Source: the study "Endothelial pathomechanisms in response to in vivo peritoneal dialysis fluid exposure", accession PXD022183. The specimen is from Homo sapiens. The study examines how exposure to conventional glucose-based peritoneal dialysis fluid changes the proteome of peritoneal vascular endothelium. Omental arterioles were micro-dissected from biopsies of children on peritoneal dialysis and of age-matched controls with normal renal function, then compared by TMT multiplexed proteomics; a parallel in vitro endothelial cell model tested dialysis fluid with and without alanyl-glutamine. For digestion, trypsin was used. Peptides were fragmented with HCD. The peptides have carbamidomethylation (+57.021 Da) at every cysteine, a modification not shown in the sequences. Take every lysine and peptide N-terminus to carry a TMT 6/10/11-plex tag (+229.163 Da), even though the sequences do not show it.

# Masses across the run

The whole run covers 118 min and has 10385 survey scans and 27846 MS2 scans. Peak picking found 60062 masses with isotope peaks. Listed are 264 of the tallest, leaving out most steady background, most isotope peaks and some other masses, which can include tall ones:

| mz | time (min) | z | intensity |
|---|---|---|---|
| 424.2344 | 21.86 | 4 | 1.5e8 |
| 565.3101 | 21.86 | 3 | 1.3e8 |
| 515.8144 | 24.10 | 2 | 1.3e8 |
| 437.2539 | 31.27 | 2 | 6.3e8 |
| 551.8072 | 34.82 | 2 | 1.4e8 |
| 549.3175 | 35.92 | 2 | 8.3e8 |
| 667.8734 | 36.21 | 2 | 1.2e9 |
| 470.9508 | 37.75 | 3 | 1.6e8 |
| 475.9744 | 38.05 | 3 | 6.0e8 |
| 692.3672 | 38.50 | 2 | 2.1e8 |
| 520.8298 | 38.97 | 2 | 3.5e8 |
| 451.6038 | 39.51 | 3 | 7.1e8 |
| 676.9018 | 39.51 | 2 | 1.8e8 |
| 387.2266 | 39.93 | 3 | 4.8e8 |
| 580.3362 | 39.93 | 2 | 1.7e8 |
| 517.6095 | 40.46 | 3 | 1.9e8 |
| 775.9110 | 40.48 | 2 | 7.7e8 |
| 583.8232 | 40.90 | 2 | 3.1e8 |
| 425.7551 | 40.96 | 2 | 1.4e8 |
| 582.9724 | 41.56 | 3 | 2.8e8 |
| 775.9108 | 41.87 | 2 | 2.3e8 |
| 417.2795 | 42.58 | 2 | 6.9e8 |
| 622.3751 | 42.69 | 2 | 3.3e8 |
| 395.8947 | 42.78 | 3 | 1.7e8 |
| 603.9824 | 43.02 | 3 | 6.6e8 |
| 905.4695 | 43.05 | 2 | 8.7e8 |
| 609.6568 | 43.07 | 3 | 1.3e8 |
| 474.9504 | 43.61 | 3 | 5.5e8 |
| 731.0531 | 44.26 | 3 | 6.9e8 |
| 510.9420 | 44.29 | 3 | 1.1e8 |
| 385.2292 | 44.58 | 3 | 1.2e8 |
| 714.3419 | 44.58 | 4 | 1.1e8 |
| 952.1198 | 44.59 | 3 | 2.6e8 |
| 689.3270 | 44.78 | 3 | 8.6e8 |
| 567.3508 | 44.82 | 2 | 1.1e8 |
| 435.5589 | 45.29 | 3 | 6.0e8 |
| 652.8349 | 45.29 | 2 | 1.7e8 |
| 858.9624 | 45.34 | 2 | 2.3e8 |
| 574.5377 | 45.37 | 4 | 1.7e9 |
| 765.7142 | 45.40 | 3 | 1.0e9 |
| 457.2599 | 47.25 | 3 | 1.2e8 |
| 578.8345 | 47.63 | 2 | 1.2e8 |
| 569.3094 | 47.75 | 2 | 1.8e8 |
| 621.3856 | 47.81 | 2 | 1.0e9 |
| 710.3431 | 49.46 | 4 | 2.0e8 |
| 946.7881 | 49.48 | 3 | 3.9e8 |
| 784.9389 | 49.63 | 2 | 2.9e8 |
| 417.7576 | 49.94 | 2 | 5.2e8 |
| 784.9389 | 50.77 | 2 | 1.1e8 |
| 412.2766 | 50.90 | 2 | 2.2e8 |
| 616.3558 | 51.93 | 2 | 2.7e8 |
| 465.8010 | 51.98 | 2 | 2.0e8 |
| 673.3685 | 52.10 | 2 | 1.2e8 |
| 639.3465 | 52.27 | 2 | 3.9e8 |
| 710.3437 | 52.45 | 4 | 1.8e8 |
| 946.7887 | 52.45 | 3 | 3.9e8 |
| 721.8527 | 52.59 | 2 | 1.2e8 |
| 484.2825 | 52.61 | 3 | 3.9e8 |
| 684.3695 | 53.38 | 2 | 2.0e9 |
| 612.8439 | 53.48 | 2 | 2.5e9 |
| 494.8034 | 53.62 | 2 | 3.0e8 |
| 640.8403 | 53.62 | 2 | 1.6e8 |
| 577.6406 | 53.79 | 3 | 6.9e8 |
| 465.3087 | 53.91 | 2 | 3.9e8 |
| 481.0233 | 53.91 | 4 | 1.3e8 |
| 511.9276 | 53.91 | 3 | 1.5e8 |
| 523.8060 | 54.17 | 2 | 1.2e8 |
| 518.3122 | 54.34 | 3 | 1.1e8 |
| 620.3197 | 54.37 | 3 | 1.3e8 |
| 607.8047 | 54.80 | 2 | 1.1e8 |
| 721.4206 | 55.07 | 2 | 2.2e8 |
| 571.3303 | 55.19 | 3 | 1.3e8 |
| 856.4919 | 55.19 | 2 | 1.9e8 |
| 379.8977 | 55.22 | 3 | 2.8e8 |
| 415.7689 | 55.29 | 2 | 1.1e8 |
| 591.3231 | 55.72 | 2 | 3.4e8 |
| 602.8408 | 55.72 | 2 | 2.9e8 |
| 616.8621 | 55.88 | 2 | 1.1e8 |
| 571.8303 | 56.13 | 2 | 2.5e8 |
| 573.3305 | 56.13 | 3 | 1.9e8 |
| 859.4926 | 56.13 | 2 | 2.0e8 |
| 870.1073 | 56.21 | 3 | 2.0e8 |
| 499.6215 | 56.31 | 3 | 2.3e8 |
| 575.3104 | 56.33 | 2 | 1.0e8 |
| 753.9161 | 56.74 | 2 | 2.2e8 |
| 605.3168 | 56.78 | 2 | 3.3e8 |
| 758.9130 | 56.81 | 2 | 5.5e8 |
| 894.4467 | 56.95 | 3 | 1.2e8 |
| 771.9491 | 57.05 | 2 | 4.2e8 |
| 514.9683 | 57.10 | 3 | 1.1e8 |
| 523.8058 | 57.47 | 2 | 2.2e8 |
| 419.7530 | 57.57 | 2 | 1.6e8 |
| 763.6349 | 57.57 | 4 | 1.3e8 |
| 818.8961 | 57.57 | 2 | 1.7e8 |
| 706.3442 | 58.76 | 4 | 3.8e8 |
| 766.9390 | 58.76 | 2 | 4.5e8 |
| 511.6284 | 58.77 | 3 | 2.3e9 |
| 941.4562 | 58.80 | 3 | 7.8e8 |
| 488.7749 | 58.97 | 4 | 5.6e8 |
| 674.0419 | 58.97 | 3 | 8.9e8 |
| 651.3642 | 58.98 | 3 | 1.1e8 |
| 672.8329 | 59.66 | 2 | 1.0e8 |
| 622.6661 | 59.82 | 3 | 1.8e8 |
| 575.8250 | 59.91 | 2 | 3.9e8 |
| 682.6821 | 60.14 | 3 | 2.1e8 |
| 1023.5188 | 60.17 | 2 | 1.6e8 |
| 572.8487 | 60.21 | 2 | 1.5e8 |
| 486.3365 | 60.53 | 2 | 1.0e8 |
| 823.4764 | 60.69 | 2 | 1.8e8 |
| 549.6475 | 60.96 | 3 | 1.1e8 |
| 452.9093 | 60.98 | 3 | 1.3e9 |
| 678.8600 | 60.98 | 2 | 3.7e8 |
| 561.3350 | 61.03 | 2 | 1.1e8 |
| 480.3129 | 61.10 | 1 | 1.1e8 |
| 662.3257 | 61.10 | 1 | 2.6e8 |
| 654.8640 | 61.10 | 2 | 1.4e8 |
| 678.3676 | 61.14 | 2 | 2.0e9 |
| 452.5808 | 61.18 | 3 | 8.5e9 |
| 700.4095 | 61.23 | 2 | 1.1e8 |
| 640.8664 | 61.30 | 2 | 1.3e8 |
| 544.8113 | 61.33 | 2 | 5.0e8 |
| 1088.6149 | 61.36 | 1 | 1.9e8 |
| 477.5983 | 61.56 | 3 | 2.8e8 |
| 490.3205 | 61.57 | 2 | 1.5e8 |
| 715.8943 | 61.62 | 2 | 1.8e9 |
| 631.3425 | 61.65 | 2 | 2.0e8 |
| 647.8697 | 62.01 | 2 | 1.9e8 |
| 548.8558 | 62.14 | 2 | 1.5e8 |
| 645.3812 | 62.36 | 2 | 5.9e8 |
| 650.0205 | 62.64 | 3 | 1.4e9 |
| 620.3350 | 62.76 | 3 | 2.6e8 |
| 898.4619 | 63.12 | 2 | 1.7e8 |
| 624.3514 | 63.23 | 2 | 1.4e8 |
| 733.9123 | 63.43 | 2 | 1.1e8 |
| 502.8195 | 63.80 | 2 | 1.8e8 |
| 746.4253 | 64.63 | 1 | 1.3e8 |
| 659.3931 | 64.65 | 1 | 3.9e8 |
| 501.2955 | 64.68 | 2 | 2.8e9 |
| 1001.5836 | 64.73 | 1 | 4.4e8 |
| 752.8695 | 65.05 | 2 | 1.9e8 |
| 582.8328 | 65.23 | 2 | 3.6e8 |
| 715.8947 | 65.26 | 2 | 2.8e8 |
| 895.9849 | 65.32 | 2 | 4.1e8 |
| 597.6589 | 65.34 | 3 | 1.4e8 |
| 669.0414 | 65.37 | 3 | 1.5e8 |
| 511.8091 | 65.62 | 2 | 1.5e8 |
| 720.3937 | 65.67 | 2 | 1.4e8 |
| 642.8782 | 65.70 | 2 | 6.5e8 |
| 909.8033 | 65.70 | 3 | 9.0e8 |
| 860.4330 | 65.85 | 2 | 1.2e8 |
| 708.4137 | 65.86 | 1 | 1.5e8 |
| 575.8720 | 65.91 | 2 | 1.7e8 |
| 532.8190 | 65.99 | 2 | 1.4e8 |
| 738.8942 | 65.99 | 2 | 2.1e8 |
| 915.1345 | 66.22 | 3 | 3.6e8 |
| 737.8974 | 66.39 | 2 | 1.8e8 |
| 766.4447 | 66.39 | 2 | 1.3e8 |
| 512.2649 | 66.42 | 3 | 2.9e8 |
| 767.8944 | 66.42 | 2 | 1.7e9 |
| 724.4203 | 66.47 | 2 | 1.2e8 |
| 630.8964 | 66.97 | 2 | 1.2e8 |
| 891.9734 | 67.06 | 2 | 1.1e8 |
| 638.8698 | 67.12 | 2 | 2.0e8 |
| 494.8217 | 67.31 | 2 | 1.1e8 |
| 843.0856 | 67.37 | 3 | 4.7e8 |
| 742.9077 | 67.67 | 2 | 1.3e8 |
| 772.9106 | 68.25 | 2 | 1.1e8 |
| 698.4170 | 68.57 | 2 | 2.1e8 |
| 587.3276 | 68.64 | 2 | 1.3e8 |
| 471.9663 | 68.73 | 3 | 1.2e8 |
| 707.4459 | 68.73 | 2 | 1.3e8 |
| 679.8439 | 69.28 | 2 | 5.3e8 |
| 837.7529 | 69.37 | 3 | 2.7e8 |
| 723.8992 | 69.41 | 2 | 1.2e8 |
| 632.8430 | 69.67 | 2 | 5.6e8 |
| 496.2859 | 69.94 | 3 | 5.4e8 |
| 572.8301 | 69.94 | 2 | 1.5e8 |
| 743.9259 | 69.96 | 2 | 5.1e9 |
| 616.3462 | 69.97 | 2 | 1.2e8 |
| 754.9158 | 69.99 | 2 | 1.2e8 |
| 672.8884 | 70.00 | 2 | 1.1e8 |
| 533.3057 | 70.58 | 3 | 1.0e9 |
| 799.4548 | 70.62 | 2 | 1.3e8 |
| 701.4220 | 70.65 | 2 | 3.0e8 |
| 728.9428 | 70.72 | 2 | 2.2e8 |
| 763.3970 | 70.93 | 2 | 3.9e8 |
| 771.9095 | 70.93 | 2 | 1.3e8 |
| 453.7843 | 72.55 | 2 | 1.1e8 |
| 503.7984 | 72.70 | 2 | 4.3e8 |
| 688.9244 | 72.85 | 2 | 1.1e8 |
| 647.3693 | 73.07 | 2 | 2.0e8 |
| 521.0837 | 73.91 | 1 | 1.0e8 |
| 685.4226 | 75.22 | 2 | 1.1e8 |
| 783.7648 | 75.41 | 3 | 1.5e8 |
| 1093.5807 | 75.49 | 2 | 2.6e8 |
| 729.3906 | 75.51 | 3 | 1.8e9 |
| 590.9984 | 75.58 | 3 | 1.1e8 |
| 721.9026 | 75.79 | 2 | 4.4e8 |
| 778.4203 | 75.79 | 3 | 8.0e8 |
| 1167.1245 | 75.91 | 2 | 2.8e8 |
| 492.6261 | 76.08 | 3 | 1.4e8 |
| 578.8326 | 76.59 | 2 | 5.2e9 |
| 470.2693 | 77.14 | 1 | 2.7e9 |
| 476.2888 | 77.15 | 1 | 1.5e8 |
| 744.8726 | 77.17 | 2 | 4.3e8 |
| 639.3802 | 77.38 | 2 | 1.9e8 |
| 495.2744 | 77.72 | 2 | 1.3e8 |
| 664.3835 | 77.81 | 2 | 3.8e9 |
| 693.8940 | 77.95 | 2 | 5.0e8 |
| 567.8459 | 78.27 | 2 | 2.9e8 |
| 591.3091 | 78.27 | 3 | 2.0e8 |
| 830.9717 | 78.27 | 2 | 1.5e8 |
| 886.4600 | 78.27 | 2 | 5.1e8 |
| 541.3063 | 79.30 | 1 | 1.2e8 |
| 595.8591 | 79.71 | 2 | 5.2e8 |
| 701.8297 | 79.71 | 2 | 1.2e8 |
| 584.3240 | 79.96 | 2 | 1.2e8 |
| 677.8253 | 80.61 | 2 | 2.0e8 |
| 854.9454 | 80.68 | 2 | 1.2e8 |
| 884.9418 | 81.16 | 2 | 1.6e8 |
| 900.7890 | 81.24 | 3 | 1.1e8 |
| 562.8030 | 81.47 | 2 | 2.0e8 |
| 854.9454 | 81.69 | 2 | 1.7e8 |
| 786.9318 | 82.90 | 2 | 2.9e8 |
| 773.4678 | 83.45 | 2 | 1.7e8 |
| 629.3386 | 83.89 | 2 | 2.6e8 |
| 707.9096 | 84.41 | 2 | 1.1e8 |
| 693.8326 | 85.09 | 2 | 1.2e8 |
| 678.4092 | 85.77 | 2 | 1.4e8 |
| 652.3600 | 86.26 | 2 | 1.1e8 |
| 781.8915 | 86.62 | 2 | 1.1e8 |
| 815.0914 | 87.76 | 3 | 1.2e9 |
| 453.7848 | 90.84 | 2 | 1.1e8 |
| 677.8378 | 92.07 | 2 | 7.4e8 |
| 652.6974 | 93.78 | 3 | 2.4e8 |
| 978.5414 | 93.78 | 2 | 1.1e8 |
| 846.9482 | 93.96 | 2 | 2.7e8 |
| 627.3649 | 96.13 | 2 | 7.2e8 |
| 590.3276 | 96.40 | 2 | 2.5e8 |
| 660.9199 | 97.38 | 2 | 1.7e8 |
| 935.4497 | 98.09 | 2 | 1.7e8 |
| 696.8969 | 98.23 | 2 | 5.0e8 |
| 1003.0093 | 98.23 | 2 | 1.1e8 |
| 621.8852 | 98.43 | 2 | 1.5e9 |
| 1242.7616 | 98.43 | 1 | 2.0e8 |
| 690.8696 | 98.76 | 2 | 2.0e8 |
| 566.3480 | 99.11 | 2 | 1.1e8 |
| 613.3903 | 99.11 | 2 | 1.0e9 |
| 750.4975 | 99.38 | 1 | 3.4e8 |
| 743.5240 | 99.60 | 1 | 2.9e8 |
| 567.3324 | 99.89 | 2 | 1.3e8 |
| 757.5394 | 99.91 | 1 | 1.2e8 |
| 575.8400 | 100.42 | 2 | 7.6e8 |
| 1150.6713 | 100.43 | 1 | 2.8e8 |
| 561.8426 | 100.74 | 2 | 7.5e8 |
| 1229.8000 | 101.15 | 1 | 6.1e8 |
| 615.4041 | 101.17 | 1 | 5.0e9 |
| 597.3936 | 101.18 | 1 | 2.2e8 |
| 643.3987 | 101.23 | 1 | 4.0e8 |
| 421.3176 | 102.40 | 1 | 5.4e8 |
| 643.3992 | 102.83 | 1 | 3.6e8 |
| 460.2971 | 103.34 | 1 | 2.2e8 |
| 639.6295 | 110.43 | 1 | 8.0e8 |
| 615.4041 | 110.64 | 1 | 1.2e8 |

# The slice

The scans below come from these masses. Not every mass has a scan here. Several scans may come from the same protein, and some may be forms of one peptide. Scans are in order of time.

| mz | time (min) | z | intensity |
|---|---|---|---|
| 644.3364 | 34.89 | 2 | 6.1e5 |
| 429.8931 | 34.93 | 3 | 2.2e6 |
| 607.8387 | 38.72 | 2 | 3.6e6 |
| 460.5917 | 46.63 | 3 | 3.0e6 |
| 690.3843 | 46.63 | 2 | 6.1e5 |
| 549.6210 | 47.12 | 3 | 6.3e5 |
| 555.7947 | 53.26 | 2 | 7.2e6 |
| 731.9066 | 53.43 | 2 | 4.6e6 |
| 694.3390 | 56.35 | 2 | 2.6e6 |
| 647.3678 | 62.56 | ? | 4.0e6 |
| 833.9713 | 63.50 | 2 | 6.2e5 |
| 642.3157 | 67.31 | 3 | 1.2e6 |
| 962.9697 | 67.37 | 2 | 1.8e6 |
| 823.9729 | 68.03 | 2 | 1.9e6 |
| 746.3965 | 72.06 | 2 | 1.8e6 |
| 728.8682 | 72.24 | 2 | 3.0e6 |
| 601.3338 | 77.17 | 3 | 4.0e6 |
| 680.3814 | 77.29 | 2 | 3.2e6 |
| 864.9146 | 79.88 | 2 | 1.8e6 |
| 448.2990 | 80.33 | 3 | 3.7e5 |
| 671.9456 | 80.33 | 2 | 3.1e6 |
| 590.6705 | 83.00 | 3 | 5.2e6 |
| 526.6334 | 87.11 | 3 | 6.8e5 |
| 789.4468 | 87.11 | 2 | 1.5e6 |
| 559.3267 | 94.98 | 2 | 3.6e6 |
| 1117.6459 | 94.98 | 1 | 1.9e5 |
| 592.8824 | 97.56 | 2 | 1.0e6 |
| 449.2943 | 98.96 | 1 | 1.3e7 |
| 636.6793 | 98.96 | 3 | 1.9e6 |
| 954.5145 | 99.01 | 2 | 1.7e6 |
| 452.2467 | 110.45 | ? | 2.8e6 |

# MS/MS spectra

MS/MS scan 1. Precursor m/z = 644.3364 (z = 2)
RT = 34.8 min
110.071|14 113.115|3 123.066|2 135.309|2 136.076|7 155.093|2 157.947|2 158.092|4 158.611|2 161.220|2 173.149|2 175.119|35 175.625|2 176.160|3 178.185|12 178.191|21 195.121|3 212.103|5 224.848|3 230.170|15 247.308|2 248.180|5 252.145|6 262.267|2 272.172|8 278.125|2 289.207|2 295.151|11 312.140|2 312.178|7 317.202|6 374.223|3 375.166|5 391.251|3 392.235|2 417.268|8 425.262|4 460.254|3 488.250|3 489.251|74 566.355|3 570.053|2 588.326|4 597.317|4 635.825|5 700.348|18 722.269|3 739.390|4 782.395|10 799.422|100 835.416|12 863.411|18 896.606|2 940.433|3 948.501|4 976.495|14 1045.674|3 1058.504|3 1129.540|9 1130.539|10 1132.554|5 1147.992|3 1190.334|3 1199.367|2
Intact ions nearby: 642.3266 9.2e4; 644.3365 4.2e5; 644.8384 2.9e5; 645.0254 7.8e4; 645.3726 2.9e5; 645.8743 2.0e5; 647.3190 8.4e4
Interpreted peaks: 175.12 [y1]; 312.18 [y2]; 425.26 [y3]; 588.33 [y4]; 799.42 [y6]; 317.20 [b1]; 374.22 [b2]; 489.25 [b3]; 700.35 [b5]; 863.41 [b6]; 976.50 [b7]; 158.09 [y1-NH3]; 295.15 [y2-NH3]; 782.40 [y6-NH3]; 289.21 [a1]; 835.42 [a6]; 948.50 [a7]; 635.83 [parent-NH3^2]; 212.10 [int(PN)]; 375.17 [int(PNY)]; 488.25 [int(PNYL)]; 110.07 [imm. H]; 136.08 [imm. Y]; 230.17 [cleaved tag]
Proposed peptide: SGDPNYLHR
Estimated probability: 99%

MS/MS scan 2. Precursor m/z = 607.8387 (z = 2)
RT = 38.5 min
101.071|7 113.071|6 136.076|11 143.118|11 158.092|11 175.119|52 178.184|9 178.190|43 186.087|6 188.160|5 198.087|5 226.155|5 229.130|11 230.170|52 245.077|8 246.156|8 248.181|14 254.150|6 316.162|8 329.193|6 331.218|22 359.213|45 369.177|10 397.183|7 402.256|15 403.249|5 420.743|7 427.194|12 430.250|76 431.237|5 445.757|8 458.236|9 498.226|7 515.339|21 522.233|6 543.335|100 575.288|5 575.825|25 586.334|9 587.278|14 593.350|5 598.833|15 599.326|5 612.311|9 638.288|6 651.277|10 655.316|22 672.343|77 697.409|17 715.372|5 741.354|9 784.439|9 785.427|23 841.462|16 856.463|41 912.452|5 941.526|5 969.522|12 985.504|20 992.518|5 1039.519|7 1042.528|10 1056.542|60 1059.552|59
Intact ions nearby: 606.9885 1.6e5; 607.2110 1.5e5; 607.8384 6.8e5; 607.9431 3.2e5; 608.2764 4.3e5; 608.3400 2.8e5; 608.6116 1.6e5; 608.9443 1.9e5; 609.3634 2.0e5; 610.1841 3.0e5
Interpreted peaks: 175.12 [y1]; 246.16 [y2]; 431.24 [y4]; 575.29 [y6]; 672.34 [y7]; 785.43 [y8]; 856.46 [y9]; 359.21 [b1]; 430.25 [b2]; 543.34 [b3]; 697.41 [b5]; 784.44 [b6]; 841.46 [b7]; 969.52 [b8]; 158.09 [y1-NH3]; 229.13 [y2-NH3]; 655.32 [y7-NH3]; 331.22 [a1]; 402.26 [a2]; 515.34 [a3]; 941.53 [a8]; 598.83 [parent-H2O^2]; 599.33 [parent-NH3^2]; 186.09 [int(GQ)]; 427.19 [int(PGSGQ)]; 101.07 [imm. Q]; 230.17 [cleaved tag]
Proposed peptide: EALPGSGQAR
Estimated probability: 99%

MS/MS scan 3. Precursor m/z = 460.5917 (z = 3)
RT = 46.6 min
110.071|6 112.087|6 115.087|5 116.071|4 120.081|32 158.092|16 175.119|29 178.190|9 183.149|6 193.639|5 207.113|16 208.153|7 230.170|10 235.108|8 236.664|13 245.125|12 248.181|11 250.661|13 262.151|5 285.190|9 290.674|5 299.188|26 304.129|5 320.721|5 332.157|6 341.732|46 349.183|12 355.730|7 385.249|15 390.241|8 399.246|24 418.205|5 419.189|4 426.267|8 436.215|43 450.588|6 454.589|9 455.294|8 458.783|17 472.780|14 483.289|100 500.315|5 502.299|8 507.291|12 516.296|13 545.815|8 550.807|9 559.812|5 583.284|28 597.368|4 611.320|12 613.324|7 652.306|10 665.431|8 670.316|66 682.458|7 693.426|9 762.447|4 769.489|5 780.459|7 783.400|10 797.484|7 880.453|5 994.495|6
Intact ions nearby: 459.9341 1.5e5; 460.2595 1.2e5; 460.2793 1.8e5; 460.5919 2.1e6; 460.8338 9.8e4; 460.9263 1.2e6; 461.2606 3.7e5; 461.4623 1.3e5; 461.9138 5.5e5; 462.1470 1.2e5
Interpreted peaks: 175.12 [y1]; 262.15 [y2]; 349.18 [y3]; 436.22 [y4]; 583.28 [y5]; 670.32 [y6]; 783.40 [y7]; 880.45 [y8]; 994.50 [y10]; 193.64 [b1^2]; 500.32 [b3]; 250.66 [b3^2]; 597.37 [b4]; 299.19 [b4^2]; 355.73 [b5^2]; 797.48 [b6]; 399.25 [b6^2]; 472.78 [b7^2]; 516.30 [b8^2]; 559.81 [b9^2]; 158.09 [y1-NH3]; 245.13 [y2-NH3]; 332.16 [y3-NH3]; 418.21 [y4-H2O]; 419.19 [y4-NH3]; 652.31 [y6-H2O]; 426.27 [b2-NH3]; 483.29 [b3-NH3]; 290.67 [b4-NH3^2]; 693.43 [b5-NH3]; 780.46 [b6-NH3]; 390.24 [b6-H2O^2]; 507.29 [b8-H2O^2]; 550.81 [b9-H2O^2]; 769.49 [a6]; 454.59 [parent-H2O^3]; 207.11 [int(SF-CO)]; 235.11 [int(SF)]; 112.09 [imm. R-NH3]; 120.08 [imm. F]; 230.17 [cleaved tag]
Proposed peptide: RGGPISFSSSR
Estimated probability: 99%

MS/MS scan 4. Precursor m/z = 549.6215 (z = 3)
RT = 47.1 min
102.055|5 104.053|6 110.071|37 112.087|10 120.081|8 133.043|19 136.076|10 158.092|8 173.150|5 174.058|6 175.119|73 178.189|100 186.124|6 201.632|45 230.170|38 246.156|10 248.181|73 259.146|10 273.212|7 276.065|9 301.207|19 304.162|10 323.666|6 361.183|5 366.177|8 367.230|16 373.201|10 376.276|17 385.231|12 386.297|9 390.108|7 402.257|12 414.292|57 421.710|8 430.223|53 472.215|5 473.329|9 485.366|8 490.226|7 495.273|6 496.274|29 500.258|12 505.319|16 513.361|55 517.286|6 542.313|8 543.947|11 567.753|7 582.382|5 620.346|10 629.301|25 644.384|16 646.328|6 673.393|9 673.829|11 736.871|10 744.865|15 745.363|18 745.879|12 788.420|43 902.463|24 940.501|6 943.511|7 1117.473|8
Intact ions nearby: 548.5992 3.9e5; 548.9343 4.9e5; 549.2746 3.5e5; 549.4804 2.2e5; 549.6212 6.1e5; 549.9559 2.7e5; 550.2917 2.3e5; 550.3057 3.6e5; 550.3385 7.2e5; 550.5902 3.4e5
Interpreted peaks: 175.12 [y1]; 402.26 [y3]; 201.63 [y3^2]; 517.29 [y4]; 259.15 [y4^2]; 646.33 [y5]; 323.67 [y5^2]; 373.20 [y6^2]; 430.22 [y7^2]; 567.75 [y9^2]; 673.83 [y11^2]; 301.21 [b1]; 414.29 [b2]; 513.36 [b3]; 673.39 [b4]; 788.42 [b5]; 902.46 [b6]; 736.87 [b11^2]; 158.09 [y1-NH3]; 385.23 [y3-NH3]; 500.26 [y4-NH3]; 629.30 [y5-NH3]; 421.71 [y7-NH3^2]; 1117.47 [y9-NH3]; 273.21 [a1]; 386.30 [a2]; 485.37 [a3]; 543.95 [parent-NH3^3]; 276.07 [int(CD)]; 390.11 [int(CDN)]; 472.22 [int(EDAR)]; 102.06 [imm. E]; 112.09 [imm. R-NH3]; 133.04 [imm. C(cam)]; 230.17 [cleaved tag]
Proposed peptide: ALVCDNVEDARR
Estimated probability: 99%

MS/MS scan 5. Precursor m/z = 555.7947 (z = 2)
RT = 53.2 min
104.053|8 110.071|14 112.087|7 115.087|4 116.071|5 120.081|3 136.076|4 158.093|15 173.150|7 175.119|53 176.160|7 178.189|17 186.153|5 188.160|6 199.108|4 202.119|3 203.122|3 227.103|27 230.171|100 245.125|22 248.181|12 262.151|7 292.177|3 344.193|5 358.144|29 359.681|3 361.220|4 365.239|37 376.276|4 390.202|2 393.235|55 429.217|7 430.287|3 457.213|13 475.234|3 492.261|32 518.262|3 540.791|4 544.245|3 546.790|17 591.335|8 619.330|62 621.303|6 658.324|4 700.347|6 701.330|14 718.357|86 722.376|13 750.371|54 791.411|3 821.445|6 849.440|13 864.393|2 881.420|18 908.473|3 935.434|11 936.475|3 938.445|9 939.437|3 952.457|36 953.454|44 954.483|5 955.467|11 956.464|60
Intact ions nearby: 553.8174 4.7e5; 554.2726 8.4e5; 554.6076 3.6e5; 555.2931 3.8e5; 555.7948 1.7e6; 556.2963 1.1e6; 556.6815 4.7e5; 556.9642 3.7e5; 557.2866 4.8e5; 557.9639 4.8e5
Interpreted peaks: 175.12 [y1]; 262.15 [y2]; 361.22 [y3]; 492.26 [y4]; 621.30 [y5]; 718.36 [y6]; 359.68 [y6^2]; 393.24 [b1]; 619.33 [b3]; 750.37 [b4]; 849.44 [b5]; 936.48 [b6]; 158.09 [y1-NH3]; 245.13 [y2-NH3]; 344.19 [y3-NH3]; 475.23 [y4-NH3]; 700.35 [y6-H2O]; 701.33 [y6-NH3]; 365.24 [a1]; 591.34 [a3]; 722.38 [a4]; 821.45 [a5]; 908.47 [a6]; 546.79 [parent-H2O^2]; 199.11 [int(PE-CO)]; 227.10 [int(PE)]; 358.14 [int(PEM)]; 457.21 [int(PEMV)]; 544.25 [int(PEMVS)]; 104.05 [imm. M]; 112.09 [imm. R-NH3]; 136.08 [imm. Y]; 230.17 [cleaved tag]
Proposed peptide: YPEMVSR
Estimated probability: 99%

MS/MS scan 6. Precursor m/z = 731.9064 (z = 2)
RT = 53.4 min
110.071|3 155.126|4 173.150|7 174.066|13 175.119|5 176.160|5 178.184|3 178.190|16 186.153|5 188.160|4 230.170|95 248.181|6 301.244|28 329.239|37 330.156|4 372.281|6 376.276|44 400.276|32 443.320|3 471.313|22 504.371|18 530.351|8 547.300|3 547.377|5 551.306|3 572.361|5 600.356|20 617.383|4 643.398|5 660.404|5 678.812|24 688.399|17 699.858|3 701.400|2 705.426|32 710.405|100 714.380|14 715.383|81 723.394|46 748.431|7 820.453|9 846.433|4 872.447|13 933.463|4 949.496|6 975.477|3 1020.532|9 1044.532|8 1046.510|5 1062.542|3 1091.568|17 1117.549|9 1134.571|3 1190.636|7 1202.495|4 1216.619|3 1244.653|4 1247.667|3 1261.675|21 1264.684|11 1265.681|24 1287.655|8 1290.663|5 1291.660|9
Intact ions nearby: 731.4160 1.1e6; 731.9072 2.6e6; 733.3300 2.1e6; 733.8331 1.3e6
Interpreted peaks: none
Proposed peptide: none found

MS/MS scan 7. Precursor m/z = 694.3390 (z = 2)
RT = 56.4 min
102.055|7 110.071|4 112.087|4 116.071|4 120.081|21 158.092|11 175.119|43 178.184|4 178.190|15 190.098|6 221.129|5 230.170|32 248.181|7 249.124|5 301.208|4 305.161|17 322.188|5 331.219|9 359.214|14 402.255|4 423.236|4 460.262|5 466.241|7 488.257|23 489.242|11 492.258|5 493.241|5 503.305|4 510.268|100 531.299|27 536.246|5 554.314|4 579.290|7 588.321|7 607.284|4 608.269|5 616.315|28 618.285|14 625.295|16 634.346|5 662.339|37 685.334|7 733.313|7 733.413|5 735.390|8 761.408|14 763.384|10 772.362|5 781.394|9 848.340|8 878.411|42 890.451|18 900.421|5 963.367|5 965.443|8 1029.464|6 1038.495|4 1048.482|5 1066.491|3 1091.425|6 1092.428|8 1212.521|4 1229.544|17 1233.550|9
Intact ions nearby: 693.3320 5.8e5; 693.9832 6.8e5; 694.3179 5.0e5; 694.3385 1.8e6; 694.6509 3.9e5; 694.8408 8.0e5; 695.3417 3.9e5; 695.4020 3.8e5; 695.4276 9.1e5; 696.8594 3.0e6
Interpreted peaks: 175.12 [y1]; 322.19 [y2]; 423.24 [y3]; 510.27 [y4]; 625.30 [y5]; 772.36 [y6]; 900.42 [y7]; 1029.46 [y8]; 359.21 [b1]; 488.26 [b2]; 616.32 [b3]; 763.38 [b4]; 878.41 [b5]; 965.44 [b6]; 1066.49 [b7]; 158.09 [y1-NH3]; 305.16 [y2-NH3]; 492.26 [y4-H2O]; 493.24 [y4-NH3]; 607.28 [y5-H2O]; 608.27 [y5-NH3]; 1048.48 [b7-H2O]; 331.22 [a1]; 460.26 [a2]; 588.32 [a3]; 735.39 [a4]; 1038.50 [a7]; 685.33 [parent-H2O^2]; 221.13 [int(TF-CO)]; 249.12 [int(TF)]; 102.06 [imm. E]; 112.09 [imm. R-NH3]; 120.08 [imm. F]; 230.17 [cleaved tag]
Proposed peptide: EEQFN(+0.98)STFR
Estimated probability: 99%

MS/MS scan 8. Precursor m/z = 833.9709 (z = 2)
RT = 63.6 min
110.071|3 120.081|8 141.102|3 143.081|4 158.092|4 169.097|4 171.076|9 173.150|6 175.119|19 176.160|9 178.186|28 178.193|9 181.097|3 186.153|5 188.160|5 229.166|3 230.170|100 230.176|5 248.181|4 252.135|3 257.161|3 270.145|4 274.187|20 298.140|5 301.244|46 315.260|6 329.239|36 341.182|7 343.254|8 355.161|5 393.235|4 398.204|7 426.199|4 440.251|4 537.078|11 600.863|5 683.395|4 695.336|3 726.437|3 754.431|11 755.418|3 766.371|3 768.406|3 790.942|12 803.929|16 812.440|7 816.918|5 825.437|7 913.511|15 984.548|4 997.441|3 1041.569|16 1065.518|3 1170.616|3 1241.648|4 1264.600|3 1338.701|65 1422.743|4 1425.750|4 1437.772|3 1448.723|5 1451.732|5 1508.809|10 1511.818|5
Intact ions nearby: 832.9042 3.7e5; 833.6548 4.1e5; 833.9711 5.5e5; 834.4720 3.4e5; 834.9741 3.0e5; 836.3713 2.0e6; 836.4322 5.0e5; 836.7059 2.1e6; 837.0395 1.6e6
Interpreted peaks: 175.12 [y1]; 274.19 [y2]; 913.51 [y9]; 984.55 [y10]; 1041.57 [y11]; 1170.62 [y12]; 1241.65 [y13]; 1338.70 [y14]; 329.24 [b1]; 683.40 [b5]; 754.43 [b6]; 158.09 [y1-NH3]; 257.16 [y2-NH3]; 301.24 [a1]; 726.44 [a6]; 252.14 [int(APT-H2O)]; 270.15 [int(APT)]; 298.14 [int(PAE)]; 341.18 [int(APTA)]; 355.16 [int(PAEG)]; 426.20 [int(PAEGA)]; 440.25 [int(PTAAV)]; 230.17 [cleaved tag]
Proposed peptide: VPAEGAPTAAVAEVR
Estimated probability: 99%

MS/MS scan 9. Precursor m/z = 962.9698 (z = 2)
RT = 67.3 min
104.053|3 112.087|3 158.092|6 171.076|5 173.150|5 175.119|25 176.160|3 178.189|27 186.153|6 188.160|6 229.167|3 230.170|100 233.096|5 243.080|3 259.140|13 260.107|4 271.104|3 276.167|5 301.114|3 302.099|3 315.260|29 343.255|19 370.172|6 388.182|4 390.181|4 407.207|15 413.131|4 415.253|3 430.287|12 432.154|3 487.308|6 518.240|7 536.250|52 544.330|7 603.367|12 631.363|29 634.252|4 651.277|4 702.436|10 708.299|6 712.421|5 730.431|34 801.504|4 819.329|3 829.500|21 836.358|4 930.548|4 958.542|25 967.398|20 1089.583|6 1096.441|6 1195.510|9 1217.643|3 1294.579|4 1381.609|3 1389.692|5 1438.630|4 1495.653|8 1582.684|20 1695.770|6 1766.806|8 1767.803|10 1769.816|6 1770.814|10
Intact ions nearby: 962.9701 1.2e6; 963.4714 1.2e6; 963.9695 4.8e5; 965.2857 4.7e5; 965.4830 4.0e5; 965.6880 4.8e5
Interpreted peaks: 175.12 [y1]; 276.17 [y2]; 407.21 [y3]; 536.25 [y4]; 651.28 [y5]; 708.30 [y6]; 836.36 [y7]; 967.40 [y8]; 1096.44 [y9]; 1195.51 [y10]; 1294.58 [y11]; 1381.61 [y12]; 1438.63 [y13]; 1495.65 [y14]; 1582.68 [y15]; 343.26 [b1]; 430.29 [b2]; 487.31 [b3]; 544.33 [b4]; 631.36 [b5]; 730.43 [b6]; 829.50 [b7]; 958.54 [b8]; 1089.58 [b9]; 1217.64 [b10]; 1389.69 [b12]; 158.09 [y1-NH3]; 259.14 [y2-NH3]; 390.18 [y3-NH3]; 518.24 [y4-H2O]; 634.25 [y5-NH3]; 819.33 [y7-NH3]; 712.42 [b6-H2O]; 315.26 [a1]; 603.37 [a5]; 702.44 [a6]; 801.50 [a7]; 930.55 [a8]; 233.10 [int(MT)]; 260.11 [int(MQ)]; 301.11 [int(QGD)]; 302.10 [int(GDE)]; 432.15 [int(MQGD)]; 104.05 [imm. M]; 112.09 [imm. R-NH3]; 230.17 [cleaved tag]
Proposed peptide: ISGGSVVEMQGDEMTR
Estimated probability: 99%

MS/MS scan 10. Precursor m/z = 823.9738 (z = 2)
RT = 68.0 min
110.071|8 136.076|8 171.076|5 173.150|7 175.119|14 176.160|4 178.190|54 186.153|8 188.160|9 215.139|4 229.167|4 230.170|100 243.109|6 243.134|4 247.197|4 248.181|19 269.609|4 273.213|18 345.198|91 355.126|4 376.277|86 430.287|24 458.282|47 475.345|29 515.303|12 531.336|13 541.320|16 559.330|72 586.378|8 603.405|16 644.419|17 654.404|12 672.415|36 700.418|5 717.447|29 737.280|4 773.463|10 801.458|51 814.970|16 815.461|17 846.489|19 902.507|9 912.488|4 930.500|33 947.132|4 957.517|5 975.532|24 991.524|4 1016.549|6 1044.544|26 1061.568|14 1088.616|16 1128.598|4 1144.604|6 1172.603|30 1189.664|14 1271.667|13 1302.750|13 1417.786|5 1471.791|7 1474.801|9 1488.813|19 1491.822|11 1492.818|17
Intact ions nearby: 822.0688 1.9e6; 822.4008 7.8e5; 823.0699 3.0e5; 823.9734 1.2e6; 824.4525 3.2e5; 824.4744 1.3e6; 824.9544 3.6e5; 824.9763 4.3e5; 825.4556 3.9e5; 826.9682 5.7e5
Interpreted peaks: 376.28 [y1]; 475.35 [y2]; 603.41 [y3]; 717.45 [y4]; 846.49 [y5]; 975.53 [y6]; 1088.62 [y7]; 1189.66 [y8]; 1302.75 [y9]; 345.20 [b1]; 458.28 [b2]; 559.33 [b3]; 672.42 [b4]; 801.46 [b5]; 930.50 [b6]; 1044.54 [b7]; 1172.60 [b8]; 1271.67 [b9]; 586.38 [y3-NH3]; 700.42 [y4-NH3]; 957.52 [y6-H2O]; 541.32 [b3-H2O]; 654.40 [b4-H2O]; 912.49 [b6-H2O]; 430.29 [a2]; 531.34 [a3]; 644.42 [a4]; 773.46 [a5]; 902.51 [a6]; 1016.55 [a7]; 1144.60 [a8]; 814.97 [parent-H2O^2]; 815.46 [parent-NH3^2]; 215.14 [int(LT)]; 243.11 [int(NQ)]; 243.13 [int(LE)]; 230.17 [cleaved tag]
Proposed peptide: DLTLEENQVK
Estimated probability: 99%

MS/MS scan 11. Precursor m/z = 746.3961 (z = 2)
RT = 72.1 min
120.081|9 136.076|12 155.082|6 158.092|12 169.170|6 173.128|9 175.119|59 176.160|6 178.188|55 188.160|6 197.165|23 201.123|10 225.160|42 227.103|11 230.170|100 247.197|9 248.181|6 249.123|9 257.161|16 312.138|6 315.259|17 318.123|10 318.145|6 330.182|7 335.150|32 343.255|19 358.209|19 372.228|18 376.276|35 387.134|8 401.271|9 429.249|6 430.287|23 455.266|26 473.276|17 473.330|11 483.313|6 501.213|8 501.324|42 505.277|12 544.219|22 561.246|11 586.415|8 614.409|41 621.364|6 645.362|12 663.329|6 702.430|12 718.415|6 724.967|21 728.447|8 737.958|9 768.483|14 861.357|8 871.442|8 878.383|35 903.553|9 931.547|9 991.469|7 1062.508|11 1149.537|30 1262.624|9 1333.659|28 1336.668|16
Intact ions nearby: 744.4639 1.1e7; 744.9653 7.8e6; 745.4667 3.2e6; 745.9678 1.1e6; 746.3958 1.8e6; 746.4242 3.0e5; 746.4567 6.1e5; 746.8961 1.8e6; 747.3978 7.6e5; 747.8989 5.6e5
Interpreted peaks: 175.12 [y1]; 335.15 [y2]; 561.25 [y4]; 878.38 [y7]; 991.47 [y8]; 1062.51 [y9]; 1149.54 [y10]; 343.26 [b1]; 430.29 [b2]; 501.32 [b3]; 614.41 [b4]; 768.48 [b6]; 931.55 [b7]; 158.09 [y1-NH3]; 318.12 [y2-NH3]; 544.22 [y4-NH3]; 861.36 [y7-NH3]; 483.31 [b3-H2O]; 315.26 [a1]; 473.33 [a3]; 586.42 [a4]; 903.55 [a7]; 318.15 [int(PGY)]; 387.13 [int(PEC)]; 136.08 [imm. Y]; 230.17 [cleaved tag]
Proposed peptide: ISALPGYPECR
Estimated probability: 99%

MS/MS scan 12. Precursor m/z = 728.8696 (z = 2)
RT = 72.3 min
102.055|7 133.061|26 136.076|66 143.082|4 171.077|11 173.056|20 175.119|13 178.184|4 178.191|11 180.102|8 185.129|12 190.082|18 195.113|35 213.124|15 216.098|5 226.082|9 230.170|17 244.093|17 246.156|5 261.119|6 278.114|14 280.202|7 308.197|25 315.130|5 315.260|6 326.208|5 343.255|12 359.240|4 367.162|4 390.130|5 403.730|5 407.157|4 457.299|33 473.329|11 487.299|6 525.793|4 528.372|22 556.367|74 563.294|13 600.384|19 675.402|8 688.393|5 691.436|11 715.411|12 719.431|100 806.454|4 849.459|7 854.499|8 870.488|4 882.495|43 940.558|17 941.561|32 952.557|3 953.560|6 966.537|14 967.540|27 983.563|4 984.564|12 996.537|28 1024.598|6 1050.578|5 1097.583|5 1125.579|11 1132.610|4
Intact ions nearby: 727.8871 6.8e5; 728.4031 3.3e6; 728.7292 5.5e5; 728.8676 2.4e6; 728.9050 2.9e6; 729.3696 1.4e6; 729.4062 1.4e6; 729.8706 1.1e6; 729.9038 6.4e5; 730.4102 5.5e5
Interpreted peaks: 133.06 [y1]; 190.08 [y2]; 261.12 [y3]; 343.26 [b1]; 457.30 [b2]; 556.37 [b3]; 719.43 [b4]; 882.50 [b5]; 996.54 [b6]; 1125.58 [b7]; 173.06 [y2-NH3]; 244.09 [y3-NH3]; 315.13 [y4-NH3]; 315.26 [a1]; 528.37 [a3]; 691.44 [a4]; 854.50 [a5]; 1097.58 [a7]; 143.08 [int(AA)]; 278.11 [int(YN)]; 407.16 [int(YNE)]; 102.06 [imm. E]; 136.08 [imm. Y]; 230.17 [cleaved tag]
Proposed peptide: INVYYNEAAGN
Estimated probability: 99%

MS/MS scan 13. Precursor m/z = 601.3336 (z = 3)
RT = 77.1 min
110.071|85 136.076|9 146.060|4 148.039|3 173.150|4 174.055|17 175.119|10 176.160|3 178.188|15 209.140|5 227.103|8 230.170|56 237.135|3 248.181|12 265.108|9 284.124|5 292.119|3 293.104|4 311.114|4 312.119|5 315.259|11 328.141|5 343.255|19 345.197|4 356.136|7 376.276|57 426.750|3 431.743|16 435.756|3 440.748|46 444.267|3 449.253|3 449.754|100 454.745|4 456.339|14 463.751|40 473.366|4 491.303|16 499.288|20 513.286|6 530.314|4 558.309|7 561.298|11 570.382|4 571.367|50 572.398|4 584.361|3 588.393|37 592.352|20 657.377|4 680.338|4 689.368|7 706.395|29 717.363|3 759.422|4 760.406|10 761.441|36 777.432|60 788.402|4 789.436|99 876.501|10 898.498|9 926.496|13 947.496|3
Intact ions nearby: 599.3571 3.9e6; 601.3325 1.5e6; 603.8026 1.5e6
Interpreted peaks: 376.28 [y1]; 491.30 [y2]; 592.35 [y3]; 706.40 [y4]; 777.43 [y5]; 876.50 [y6]; 343.26 [b1]; 456.34 [b2]; 571.37 [b3]; 789.44 [b4]; 926.50 [b5]; 463.75 [b5^2]; 513.29 [b6^2]; 689.37 [y4-NH3]; 759.42 [y5-H2O]; 760.41 [y5-NH3]; 454.75 [b5-H2O^2]; 315.26 [a1]; 761.44 [a4]; 898.50 [a5]; 209.14 [int(HV-CO)]; 237.14 [int(HV)]; 328.14 [int(W(+31.99)H-CO)]; 356.14 [int(W(+31.99)H)]; 110.07 [imm. H]; 230.17 [cleaved tag]
Proposed peptide: ILDW(+31.99)HVANTDK
Estimated probability: 90%

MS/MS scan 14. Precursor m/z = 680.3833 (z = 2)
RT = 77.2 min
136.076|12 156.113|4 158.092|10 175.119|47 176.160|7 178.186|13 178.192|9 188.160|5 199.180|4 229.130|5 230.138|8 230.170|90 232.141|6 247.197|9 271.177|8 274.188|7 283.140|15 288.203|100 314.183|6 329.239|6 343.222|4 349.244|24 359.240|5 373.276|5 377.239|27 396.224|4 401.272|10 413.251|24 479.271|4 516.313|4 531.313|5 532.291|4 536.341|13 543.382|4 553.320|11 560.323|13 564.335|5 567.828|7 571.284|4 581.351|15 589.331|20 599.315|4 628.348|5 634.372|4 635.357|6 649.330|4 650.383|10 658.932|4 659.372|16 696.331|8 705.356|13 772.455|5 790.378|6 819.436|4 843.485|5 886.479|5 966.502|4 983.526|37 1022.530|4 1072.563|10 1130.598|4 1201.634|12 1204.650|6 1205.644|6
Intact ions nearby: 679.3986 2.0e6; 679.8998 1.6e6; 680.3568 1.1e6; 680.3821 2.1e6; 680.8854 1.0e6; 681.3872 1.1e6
Interpreted peaks: 175.12 [y1]; 288.20 [y2]; 886.48 [y8]; 983.53 [y9]; 377.24 [b1]; 531.31 [b3]; 659.37 [b4]; 772.46 [b5]; 1072.56 [b8]; 158.09 [y1-NH3]; 271.18 [y2-NH3]; 571.28 [y5-NH3]; 966.50 [y9-NH3]; 349.24 [a1]; 283.14 [int(PGQ)]; 396.22 [int(PGQL)]; 230.17 [cleaved tag]
Proposed peptide: FPGQLNADLR
Estimated probability: 99%

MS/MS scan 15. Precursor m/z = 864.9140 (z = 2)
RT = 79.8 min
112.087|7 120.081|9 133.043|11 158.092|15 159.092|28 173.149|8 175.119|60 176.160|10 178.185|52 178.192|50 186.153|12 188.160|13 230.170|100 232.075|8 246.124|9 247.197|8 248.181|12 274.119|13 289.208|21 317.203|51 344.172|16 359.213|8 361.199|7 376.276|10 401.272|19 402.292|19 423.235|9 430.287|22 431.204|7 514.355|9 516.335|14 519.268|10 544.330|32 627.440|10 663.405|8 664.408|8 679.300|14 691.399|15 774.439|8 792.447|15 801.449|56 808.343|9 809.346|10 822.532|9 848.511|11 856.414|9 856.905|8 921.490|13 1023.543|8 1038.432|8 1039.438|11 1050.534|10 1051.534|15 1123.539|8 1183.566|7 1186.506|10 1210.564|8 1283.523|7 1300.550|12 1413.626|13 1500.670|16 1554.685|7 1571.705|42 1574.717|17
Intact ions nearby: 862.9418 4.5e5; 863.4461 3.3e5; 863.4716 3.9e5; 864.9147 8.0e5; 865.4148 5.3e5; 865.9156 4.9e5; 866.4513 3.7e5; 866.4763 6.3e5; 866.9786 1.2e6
Interpreted peaks: 175.12 [y1]; 361.20 [y2]; 519.27 [y4]; 679.30 [y5]; 808.34 [y6]; 1038.43 [y8]; 317.20 [b1]; 430.29 [b2]; 544.33 [b3]; 691.40 [b4]; 792.45 [b5]; 921.49 [b6]; 1050.53 [b7]; 1210.56 [b8]; 158.09 [y1-NH3]; 344.17 [y2-NH3]; 431.20 [y3-NH3]; 774.44 [b5-H2O]; 289.21 [a1]; 402.29 [a2]; 516.34 [a3]; 663.41 [a4]; 112.09 [imm. R-NH3]; 120.08 [imm. F]; 133.04 [imm. C(cam)]; 159.09 [imm. W]; 230.17 [cleaved tag]
Proposed peptide: SLNFTEECASWR
Estimated probability: 99%

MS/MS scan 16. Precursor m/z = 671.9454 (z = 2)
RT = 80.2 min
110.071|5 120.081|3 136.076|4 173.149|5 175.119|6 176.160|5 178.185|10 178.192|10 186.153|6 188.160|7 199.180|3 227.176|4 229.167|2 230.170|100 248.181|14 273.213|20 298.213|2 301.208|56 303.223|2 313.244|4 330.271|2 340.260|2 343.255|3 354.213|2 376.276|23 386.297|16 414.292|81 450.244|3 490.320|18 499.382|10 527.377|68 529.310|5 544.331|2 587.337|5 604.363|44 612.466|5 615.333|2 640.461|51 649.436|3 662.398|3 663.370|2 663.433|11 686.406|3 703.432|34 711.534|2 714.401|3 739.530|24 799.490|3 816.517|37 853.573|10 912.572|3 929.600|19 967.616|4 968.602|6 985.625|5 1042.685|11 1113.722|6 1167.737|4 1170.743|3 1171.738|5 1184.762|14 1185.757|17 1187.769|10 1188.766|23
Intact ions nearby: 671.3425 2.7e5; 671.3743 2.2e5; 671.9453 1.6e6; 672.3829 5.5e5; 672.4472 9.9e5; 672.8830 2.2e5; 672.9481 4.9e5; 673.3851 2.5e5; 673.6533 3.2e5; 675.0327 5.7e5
Interpreted peaks: 376.28 [y1]; 490.32 [y2]; 604.36 [y3]; 703.43 [y4]; 816.52 [y5]; 929.60 [y6]; 1042.69 [y7]; 301.21 [b1]; 414.29 [b2]; 527.38 [b3]; 640.46 [b4]; 739.53 [b5]; 853.57 [b6]; 967.62 [b7]; 587.34 [y3-NH3]; 686.41 [y4-NH3]; 799.49 [y5-NH3]; 912.57 [y6-NH3]; 273.21 [a1]; 386.30 [a2]; 499.38 [a3]; 612.47 [a4]; 711.53 [a5]; 663.43 [parent-NH3^2]; 199.18 [int(LI-CO)]; 227.18 [int(LI)]; 340.26 [int(LIL)]; 230.17 [cleaved tag]
Proposed peptide: ALILVNNK
Estimated probability: 99%

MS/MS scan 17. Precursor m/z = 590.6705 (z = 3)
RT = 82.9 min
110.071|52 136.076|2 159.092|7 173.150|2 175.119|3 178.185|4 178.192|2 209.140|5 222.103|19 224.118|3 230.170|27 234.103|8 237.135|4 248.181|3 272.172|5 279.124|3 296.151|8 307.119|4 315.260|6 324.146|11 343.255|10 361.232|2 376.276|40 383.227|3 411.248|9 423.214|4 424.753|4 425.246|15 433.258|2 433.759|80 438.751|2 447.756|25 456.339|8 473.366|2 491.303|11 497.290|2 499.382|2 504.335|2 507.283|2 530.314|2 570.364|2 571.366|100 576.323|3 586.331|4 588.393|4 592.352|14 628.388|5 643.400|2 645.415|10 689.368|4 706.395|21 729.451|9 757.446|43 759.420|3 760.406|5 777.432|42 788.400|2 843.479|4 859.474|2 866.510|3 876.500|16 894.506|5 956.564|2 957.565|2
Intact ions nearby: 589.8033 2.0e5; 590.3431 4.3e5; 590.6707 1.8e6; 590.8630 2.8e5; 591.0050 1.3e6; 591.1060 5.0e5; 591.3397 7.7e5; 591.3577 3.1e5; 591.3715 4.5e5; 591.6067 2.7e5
Relative to scan 13, this peptide measures about 31.99 Da lighter. Shared peaks include that scan's b2, b3, y1, y2, y3, y4, y5 and y6. Shifted by that mass, divided by the ion's charge: that scan's b4 to 757.45, b5 to 894.51, b5^2 to 447.76, b6^2 to 497.29.
Interpreted peaks: 376.28 [y1]; 491.30 [y2]; 592.35 [y3]; 706.40 [y4]; 777.43 [y5]; 876.50 [y6]; 438.75 [y6^2]; 507.28 [y7^2]; 343.26 [b1]; 456.34 [b2]; 571.37 [b3]; 757.45 [b4]; 894.51 [b5]; 447.76 [b5^2]; 497.29 [b6^2]; 689.37 [y4-NH3]; 759.42 [y5-H2O]; 760.41 [y5-NH3]; 859.47 [y6-NH3]; 315.26 [a1]; 729.45 [a4]; 866.51 [a5]; 209.14 [int(HV-CO)]; 237.14 [int(HV)]; 296.15 [int(WH-CO)]; 324.15 [int(WH)]; 423.21 [int(WHV)]; 110.07 [imm. H]; 159.09 [imm. W]; 230.17 [cleaved tag]
Proposed peptide: ILDWHVANTDK
Estimated probability: 99%

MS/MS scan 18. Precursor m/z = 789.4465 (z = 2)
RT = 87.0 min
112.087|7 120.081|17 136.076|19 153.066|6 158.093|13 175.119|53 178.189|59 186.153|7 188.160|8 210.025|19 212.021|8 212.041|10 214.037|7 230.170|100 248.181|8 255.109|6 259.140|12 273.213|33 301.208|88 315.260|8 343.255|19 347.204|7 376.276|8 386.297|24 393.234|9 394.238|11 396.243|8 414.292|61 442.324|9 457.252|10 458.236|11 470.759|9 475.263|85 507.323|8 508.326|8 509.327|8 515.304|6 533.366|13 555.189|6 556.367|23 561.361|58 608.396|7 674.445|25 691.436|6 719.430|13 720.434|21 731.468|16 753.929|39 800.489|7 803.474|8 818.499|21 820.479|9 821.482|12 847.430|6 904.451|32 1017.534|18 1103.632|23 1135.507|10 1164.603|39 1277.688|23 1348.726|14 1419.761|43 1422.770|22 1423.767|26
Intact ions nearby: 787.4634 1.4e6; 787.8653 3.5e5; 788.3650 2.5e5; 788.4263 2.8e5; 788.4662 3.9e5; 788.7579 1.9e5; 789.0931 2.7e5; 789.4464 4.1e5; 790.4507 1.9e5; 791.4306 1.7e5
Interpreted peaks: 175.12 [y1]; 347.20 [y3]; 475.26 [y4]; 847.43 [y8]; 904.45 [y9]; 1017.53 [y10]; 1164.60 [y11]; 1277.69 [y12]; 301.21 [b1]; 414.29 [b2]; 561.36 [b3]; 674.45 [b4]; 731.47 [b5]; 818.50 [b6]; 1103.63 [b9]; 158.09 [y1-NH3]; 259.14 [y2-NH3]; 457.25 [y4-H2O]; 458.24 [y4-NH3]; 800.49 [b6-H2O]; 273.21 [a1]; 386.30 [a2]; 533.37 [a3]; 112.09 [imm. R-NH3]; 120.08 [imm. F]; 230.17 [cleaved tag]
Proposed peptide: AIFIGSLGDQATR
Estimated probability: 99%

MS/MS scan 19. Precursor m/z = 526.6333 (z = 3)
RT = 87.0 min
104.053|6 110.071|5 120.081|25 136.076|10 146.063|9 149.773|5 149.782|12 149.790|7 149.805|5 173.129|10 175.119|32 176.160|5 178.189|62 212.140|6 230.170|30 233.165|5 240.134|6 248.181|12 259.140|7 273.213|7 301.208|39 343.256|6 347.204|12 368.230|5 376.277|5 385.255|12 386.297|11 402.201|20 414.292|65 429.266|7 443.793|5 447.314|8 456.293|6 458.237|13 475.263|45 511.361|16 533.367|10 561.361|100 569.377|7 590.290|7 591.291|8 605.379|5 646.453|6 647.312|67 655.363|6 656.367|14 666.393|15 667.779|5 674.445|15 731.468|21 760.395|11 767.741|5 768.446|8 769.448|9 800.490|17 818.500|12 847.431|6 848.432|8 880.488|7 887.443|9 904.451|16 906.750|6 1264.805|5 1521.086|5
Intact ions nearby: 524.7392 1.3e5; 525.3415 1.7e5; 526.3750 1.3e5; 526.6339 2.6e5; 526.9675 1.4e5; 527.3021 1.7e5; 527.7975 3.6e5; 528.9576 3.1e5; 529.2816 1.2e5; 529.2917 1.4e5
The same neutral mass as scan 18, at another charge and at about the same time. The peaks in common include scan 18's b4, b5, b6, y1, y3, y4, y8 and y9.
Interpreted peaks: 175.12 [y1]; 347.20 [y3]; 475.26 [y4]; 590.29 [y5]; 647.31 [y6]; 760.40 [y7]; 847.43 [y8]; 904.45 [y9]; 301.21 [b1]; 414.29 [b2]; 561.36 [b3]; 674.45 [b4]; 731.47 [b5]; 818.50 [b6]; 259.14 [y2-NH3]; 458.24 [y4-NH3]; 800.49 [b6-H2O]; 273.21 [a1]; 386.30 [a2]; 533.37 [a3]; 646.45 [a4]; 120.08 [imm. F]; 230.17 [cleaved tag]
Proposed peptide: AIFIGSLGDQATR
Estimated probability: 99%

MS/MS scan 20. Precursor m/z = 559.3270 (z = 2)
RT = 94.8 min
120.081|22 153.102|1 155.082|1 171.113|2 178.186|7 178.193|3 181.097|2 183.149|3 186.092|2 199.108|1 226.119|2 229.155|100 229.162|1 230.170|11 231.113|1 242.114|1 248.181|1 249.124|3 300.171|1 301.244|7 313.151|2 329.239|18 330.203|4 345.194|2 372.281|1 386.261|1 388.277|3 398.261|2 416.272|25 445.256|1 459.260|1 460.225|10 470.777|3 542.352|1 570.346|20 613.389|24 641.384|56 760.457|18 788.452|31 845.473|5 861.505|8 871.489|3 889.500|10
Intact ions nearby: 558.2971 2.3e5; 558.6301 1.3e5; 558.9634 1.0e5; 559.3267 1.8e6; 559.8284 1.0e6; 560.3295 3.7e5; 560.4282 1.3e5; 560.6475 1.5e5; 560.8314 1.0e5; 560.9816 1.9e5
Interpreted peaks: 229.16 [y2]; 330.20 [y3]; 329.24 [b1]; 416.27 [b2]; 570.35 [b4]; 641.38 [b5]; 788.45 [b6]; 889.50 [b7]; 459.26 [y4-H2O]; 398.26 [b2-H2O]; 871.49 [b7-H2O]; 301.24 [a1]; 388.28 [a2]; 542.35 [a4]; 613.39 [a5]; 760.46 [a6]; 861.51 [a7]; 155.08 [int(PG)]; 171.11 [int(TP-CO)]; 181.10 [int(TP-H2O)]; 199.11 [int(TP)]; 226.12 [int(PGA)]; 231.11 [int(FT-H2O)]; 242.11 [int(SPG)]; 249.12 [int(FT)]; 313.15 [int(SPGA)]; 120.08 [imm. F]; 230.17 [cleaved tag]
Proposed peptide: VSPGAFTPL
Estimated probability: 99%

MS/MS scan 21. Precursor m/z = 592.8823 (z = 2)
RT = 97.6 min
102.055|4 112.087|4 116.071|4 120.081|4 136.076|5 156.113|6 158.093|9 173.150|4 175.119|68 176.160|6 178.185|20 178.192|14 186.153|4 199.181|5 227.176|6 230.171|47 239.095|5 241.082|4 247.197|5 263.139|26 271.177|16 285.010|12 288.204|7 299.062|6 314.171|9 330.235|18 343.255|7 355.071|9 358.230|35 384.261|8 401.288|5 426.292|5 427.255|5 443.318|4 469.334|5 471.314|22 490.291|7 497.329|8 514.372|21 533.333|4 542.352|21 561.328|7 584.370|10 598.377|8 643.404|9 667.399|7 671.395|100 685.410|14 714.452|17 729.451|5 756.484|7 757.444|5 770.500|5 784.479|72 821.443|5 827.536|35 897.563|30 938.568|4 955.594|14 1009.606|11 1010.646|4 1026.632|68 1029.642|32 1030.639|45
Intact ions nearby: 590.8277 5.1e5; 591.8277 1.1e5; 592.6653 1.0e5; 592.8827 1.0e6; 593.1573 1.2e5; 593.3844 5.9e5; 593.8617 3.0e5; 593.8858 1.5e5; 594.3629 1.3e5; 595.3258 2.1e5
Interpreted peaks: 175.12 [y1]; 288.20 [y2]; 401.29 [y3]; 514.37 [y4]; 714.45 [y6]; 827.54 [y7]; 358.23 [b1]; 471.31 [b2]; 542.35 [b3]; 671.40 [b4]; 784.48 [b5]; 897.56 [b6]; 1010.65 [b7]; 158.09 [y1-NH3]; 271.18 [y2-NH3]; 384.26 [y3-NH3]; 330.24 [a1]; 443.32 [a2]; 643.40 [a4]; 756.48 [a5]; 584.37 [parent-NH3^2]; 199.18 [int(IL-CO)]; 227.18 [int(IL)]; 314.17 [int(LAE)]; 427.26 [int(LAEI)]; 102.06 [imm. E]; 112.09 [imm. R-NH3]; 230.17 [cleaved tag]
Proposed peptide: QLAEILLR
Estimated probability: 99%

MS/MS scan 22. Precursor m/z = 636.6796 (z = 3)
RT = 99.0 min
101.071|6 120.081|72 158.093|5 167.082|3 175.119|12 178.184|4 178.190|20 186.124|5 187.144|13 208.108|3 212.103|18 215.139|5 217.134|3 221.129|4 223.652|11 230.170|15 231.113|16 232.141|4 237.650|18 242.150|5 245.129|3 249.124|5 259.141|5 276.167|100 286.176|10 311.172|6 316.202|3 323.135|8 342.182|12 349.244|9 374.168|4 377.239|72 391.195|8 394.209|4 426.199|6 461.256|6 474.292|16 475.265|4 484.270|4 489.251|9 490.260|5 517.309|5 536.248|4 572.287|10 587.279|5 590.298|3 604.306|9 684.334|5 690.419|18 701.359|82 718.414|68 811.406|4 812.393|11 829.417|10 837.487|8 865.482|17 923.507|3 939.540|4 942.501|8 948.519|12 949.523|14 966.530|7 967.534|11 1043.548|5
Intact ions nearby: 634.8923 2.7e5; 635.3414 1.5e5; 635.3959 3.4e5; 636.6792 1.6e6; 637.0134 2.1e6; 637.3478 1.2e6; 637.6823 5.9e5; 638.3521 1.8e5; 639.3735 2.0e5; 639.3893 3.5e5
Interpreted peaks: 175.12 [y1]; 276.17 [y2]; 391.20 [y3]; 490.26 [y4]; 604.31 [y5]; 701.36 [y6]; 829.42 [y7]; 942.50 [y8]; 1043.55 [y9]; 377.24 [b1]; 474.29 [b2]; 718.41 [b4]; 865.48 [b5]; 966.53 [b6]; 158.09 [y1-NH3]; 259.14 [y2-NH3]; 374.17 [y3-NH3]; 587.28 [y5-NH3]; 684.33 [y6-NH3]; 342.18 [y6-H2O^2]; 811.41 [y7-H2O]; 812.39 [y7-NH3]; 948.52 [b6-H2O]; 349.24 [a1]; 690.42 [a4]; 837.49 [a5]; 187.14 [int(TL-CO)]; 212.10 [int(PN)]; 215.14 [int(TL)]; 217.13 [int(PF-CO)]; 221.13 [int(FT-CO)]; 231.11 [int(FT-H2O)]; 242.15 [int(LQ)]; 245.13 [int(PF)]; 249.12 [int(FT)]; 311.17 [int(PNV)]; 426.20 [int(PNVD)]; 489.25 [int(PPFF)]; 590.30 [int(PPFFT)]; 101.07 [imm. Q]; 120.08 [imm. F]; 230.17 [cleaved tag]; 949.52 [b6-H2O isotope]
Proposed peptide: FPPFFTLQPNVDTR
Estimated probability: 99%

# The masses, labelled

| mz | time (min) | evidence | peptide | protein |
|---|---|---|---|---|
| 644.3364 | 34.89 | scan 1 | SGDPNYLHR | PPP2R1A |
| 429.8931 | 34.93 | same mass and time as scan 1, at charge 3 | SGDPNYLHR | PPP2R1A |
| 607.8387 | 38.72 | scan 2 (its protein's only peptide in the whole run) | EALPGSGQAR | ABHD14B (rests on one peptide) |
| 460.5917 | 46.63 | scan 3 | RGGPISFSSSR | MYH10 |
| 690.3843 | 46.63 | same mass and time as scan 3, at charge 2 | RGGPISFSSSR | MYH10 |
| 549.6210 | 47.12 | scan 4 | ALVCDNVEDARR | SMC1A |
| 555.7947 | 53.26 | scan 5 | YPEMVSR | CPA3 |
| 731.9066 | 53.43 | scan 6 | unknown | - |
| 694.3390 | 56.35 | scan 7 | EEQFN(+0.98)STFR | IGHG2 |
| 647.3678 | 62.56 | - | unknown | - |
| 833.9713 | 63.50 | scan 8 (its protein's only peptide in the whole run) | VPAEGAPTAAVAEVR | CTDP1 (rests on one peptide) |
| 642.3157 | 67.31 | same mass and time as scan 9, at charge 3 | ISGGSVVEMQGDEMTR | IDH1 |
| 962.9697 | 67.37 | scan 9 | ISGGSVVEMQGDEMTR | IDH1 |
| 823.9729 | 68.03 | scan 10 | DLTLEENQVK | SMC1A |
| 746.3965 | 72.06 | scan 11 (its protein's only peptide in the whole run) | ISALPGYPECR | FCGR2B (rests on one peptide) |
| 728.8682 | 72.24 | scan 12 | INVYYNEAAGN | TUBB2A |
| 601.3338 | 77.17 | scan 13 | ILDW(+31.99)HVANTDK | TALDO1 |
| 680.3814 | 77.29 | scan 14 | FPGQLNADLR | TUBB2A (or a close relative) |
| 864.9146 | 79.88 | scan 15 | SLNFTEECASWR | VWA8 |
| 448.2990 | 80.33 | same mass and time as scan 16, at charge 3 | ALILVNNK | DCN |
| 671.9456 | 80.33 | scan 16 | ALILVNNK | DCN |
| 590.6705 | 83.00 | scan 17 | ILDWHVANTDK | TALDO1 |
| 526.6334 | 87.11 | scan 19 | AIFIGSLGDQATR | VWA8 |
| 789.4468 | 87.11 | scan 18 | AIFIGSLGDQATR | VWA8 |
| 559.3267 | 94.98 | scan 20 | VSPGAFTPL | DCN |
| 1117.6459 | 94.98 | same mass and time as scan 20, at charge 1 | VSPGAFTPL | DCN |
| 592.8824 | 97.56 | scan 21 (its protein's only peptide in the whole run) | QLAEILLR | TTC7B (rests on one peptide) |
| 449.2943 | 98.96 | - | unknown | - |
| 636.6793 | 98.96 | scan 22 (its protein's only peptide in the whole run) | FPPFFTLQPNVDTR | VPS25 (rests on one peptide) |
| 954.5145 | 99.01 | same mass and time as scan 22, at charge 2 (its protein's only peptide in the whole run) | FPPFFTLQPNVDTR | VPS25 (rests on one peptide) |
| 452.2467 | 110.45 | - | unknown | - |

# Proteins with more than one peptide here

- Scans 4 and 10: 2 peptides of Structural maintenance of chromosomes protein 1A (SMC1A, Q14683). These scans cover residues 364-373 and 616-627 of its 1233 residues.
- Scans 12 and 14: 2 peptides of Tubulin beta-2A chain (TUBB2A, Q13885). These scans cover residues 47-57 and 242-251 of its 445 residues. 1 of the peptides could also come from a close relative.
- Scans 15, 18 and 19: 2 peptides of von Willebrand factor A domain-containing protein 8 (VWA8, A3KMH1). These scans cover residues 1094-1105 and 1858-1870 of its 1905 residues.
- Scans 16 and 20: 2 peptides of Decorin (DCN, P07585). These scans cover residues 109-116 and 120-128 of its 359 residues.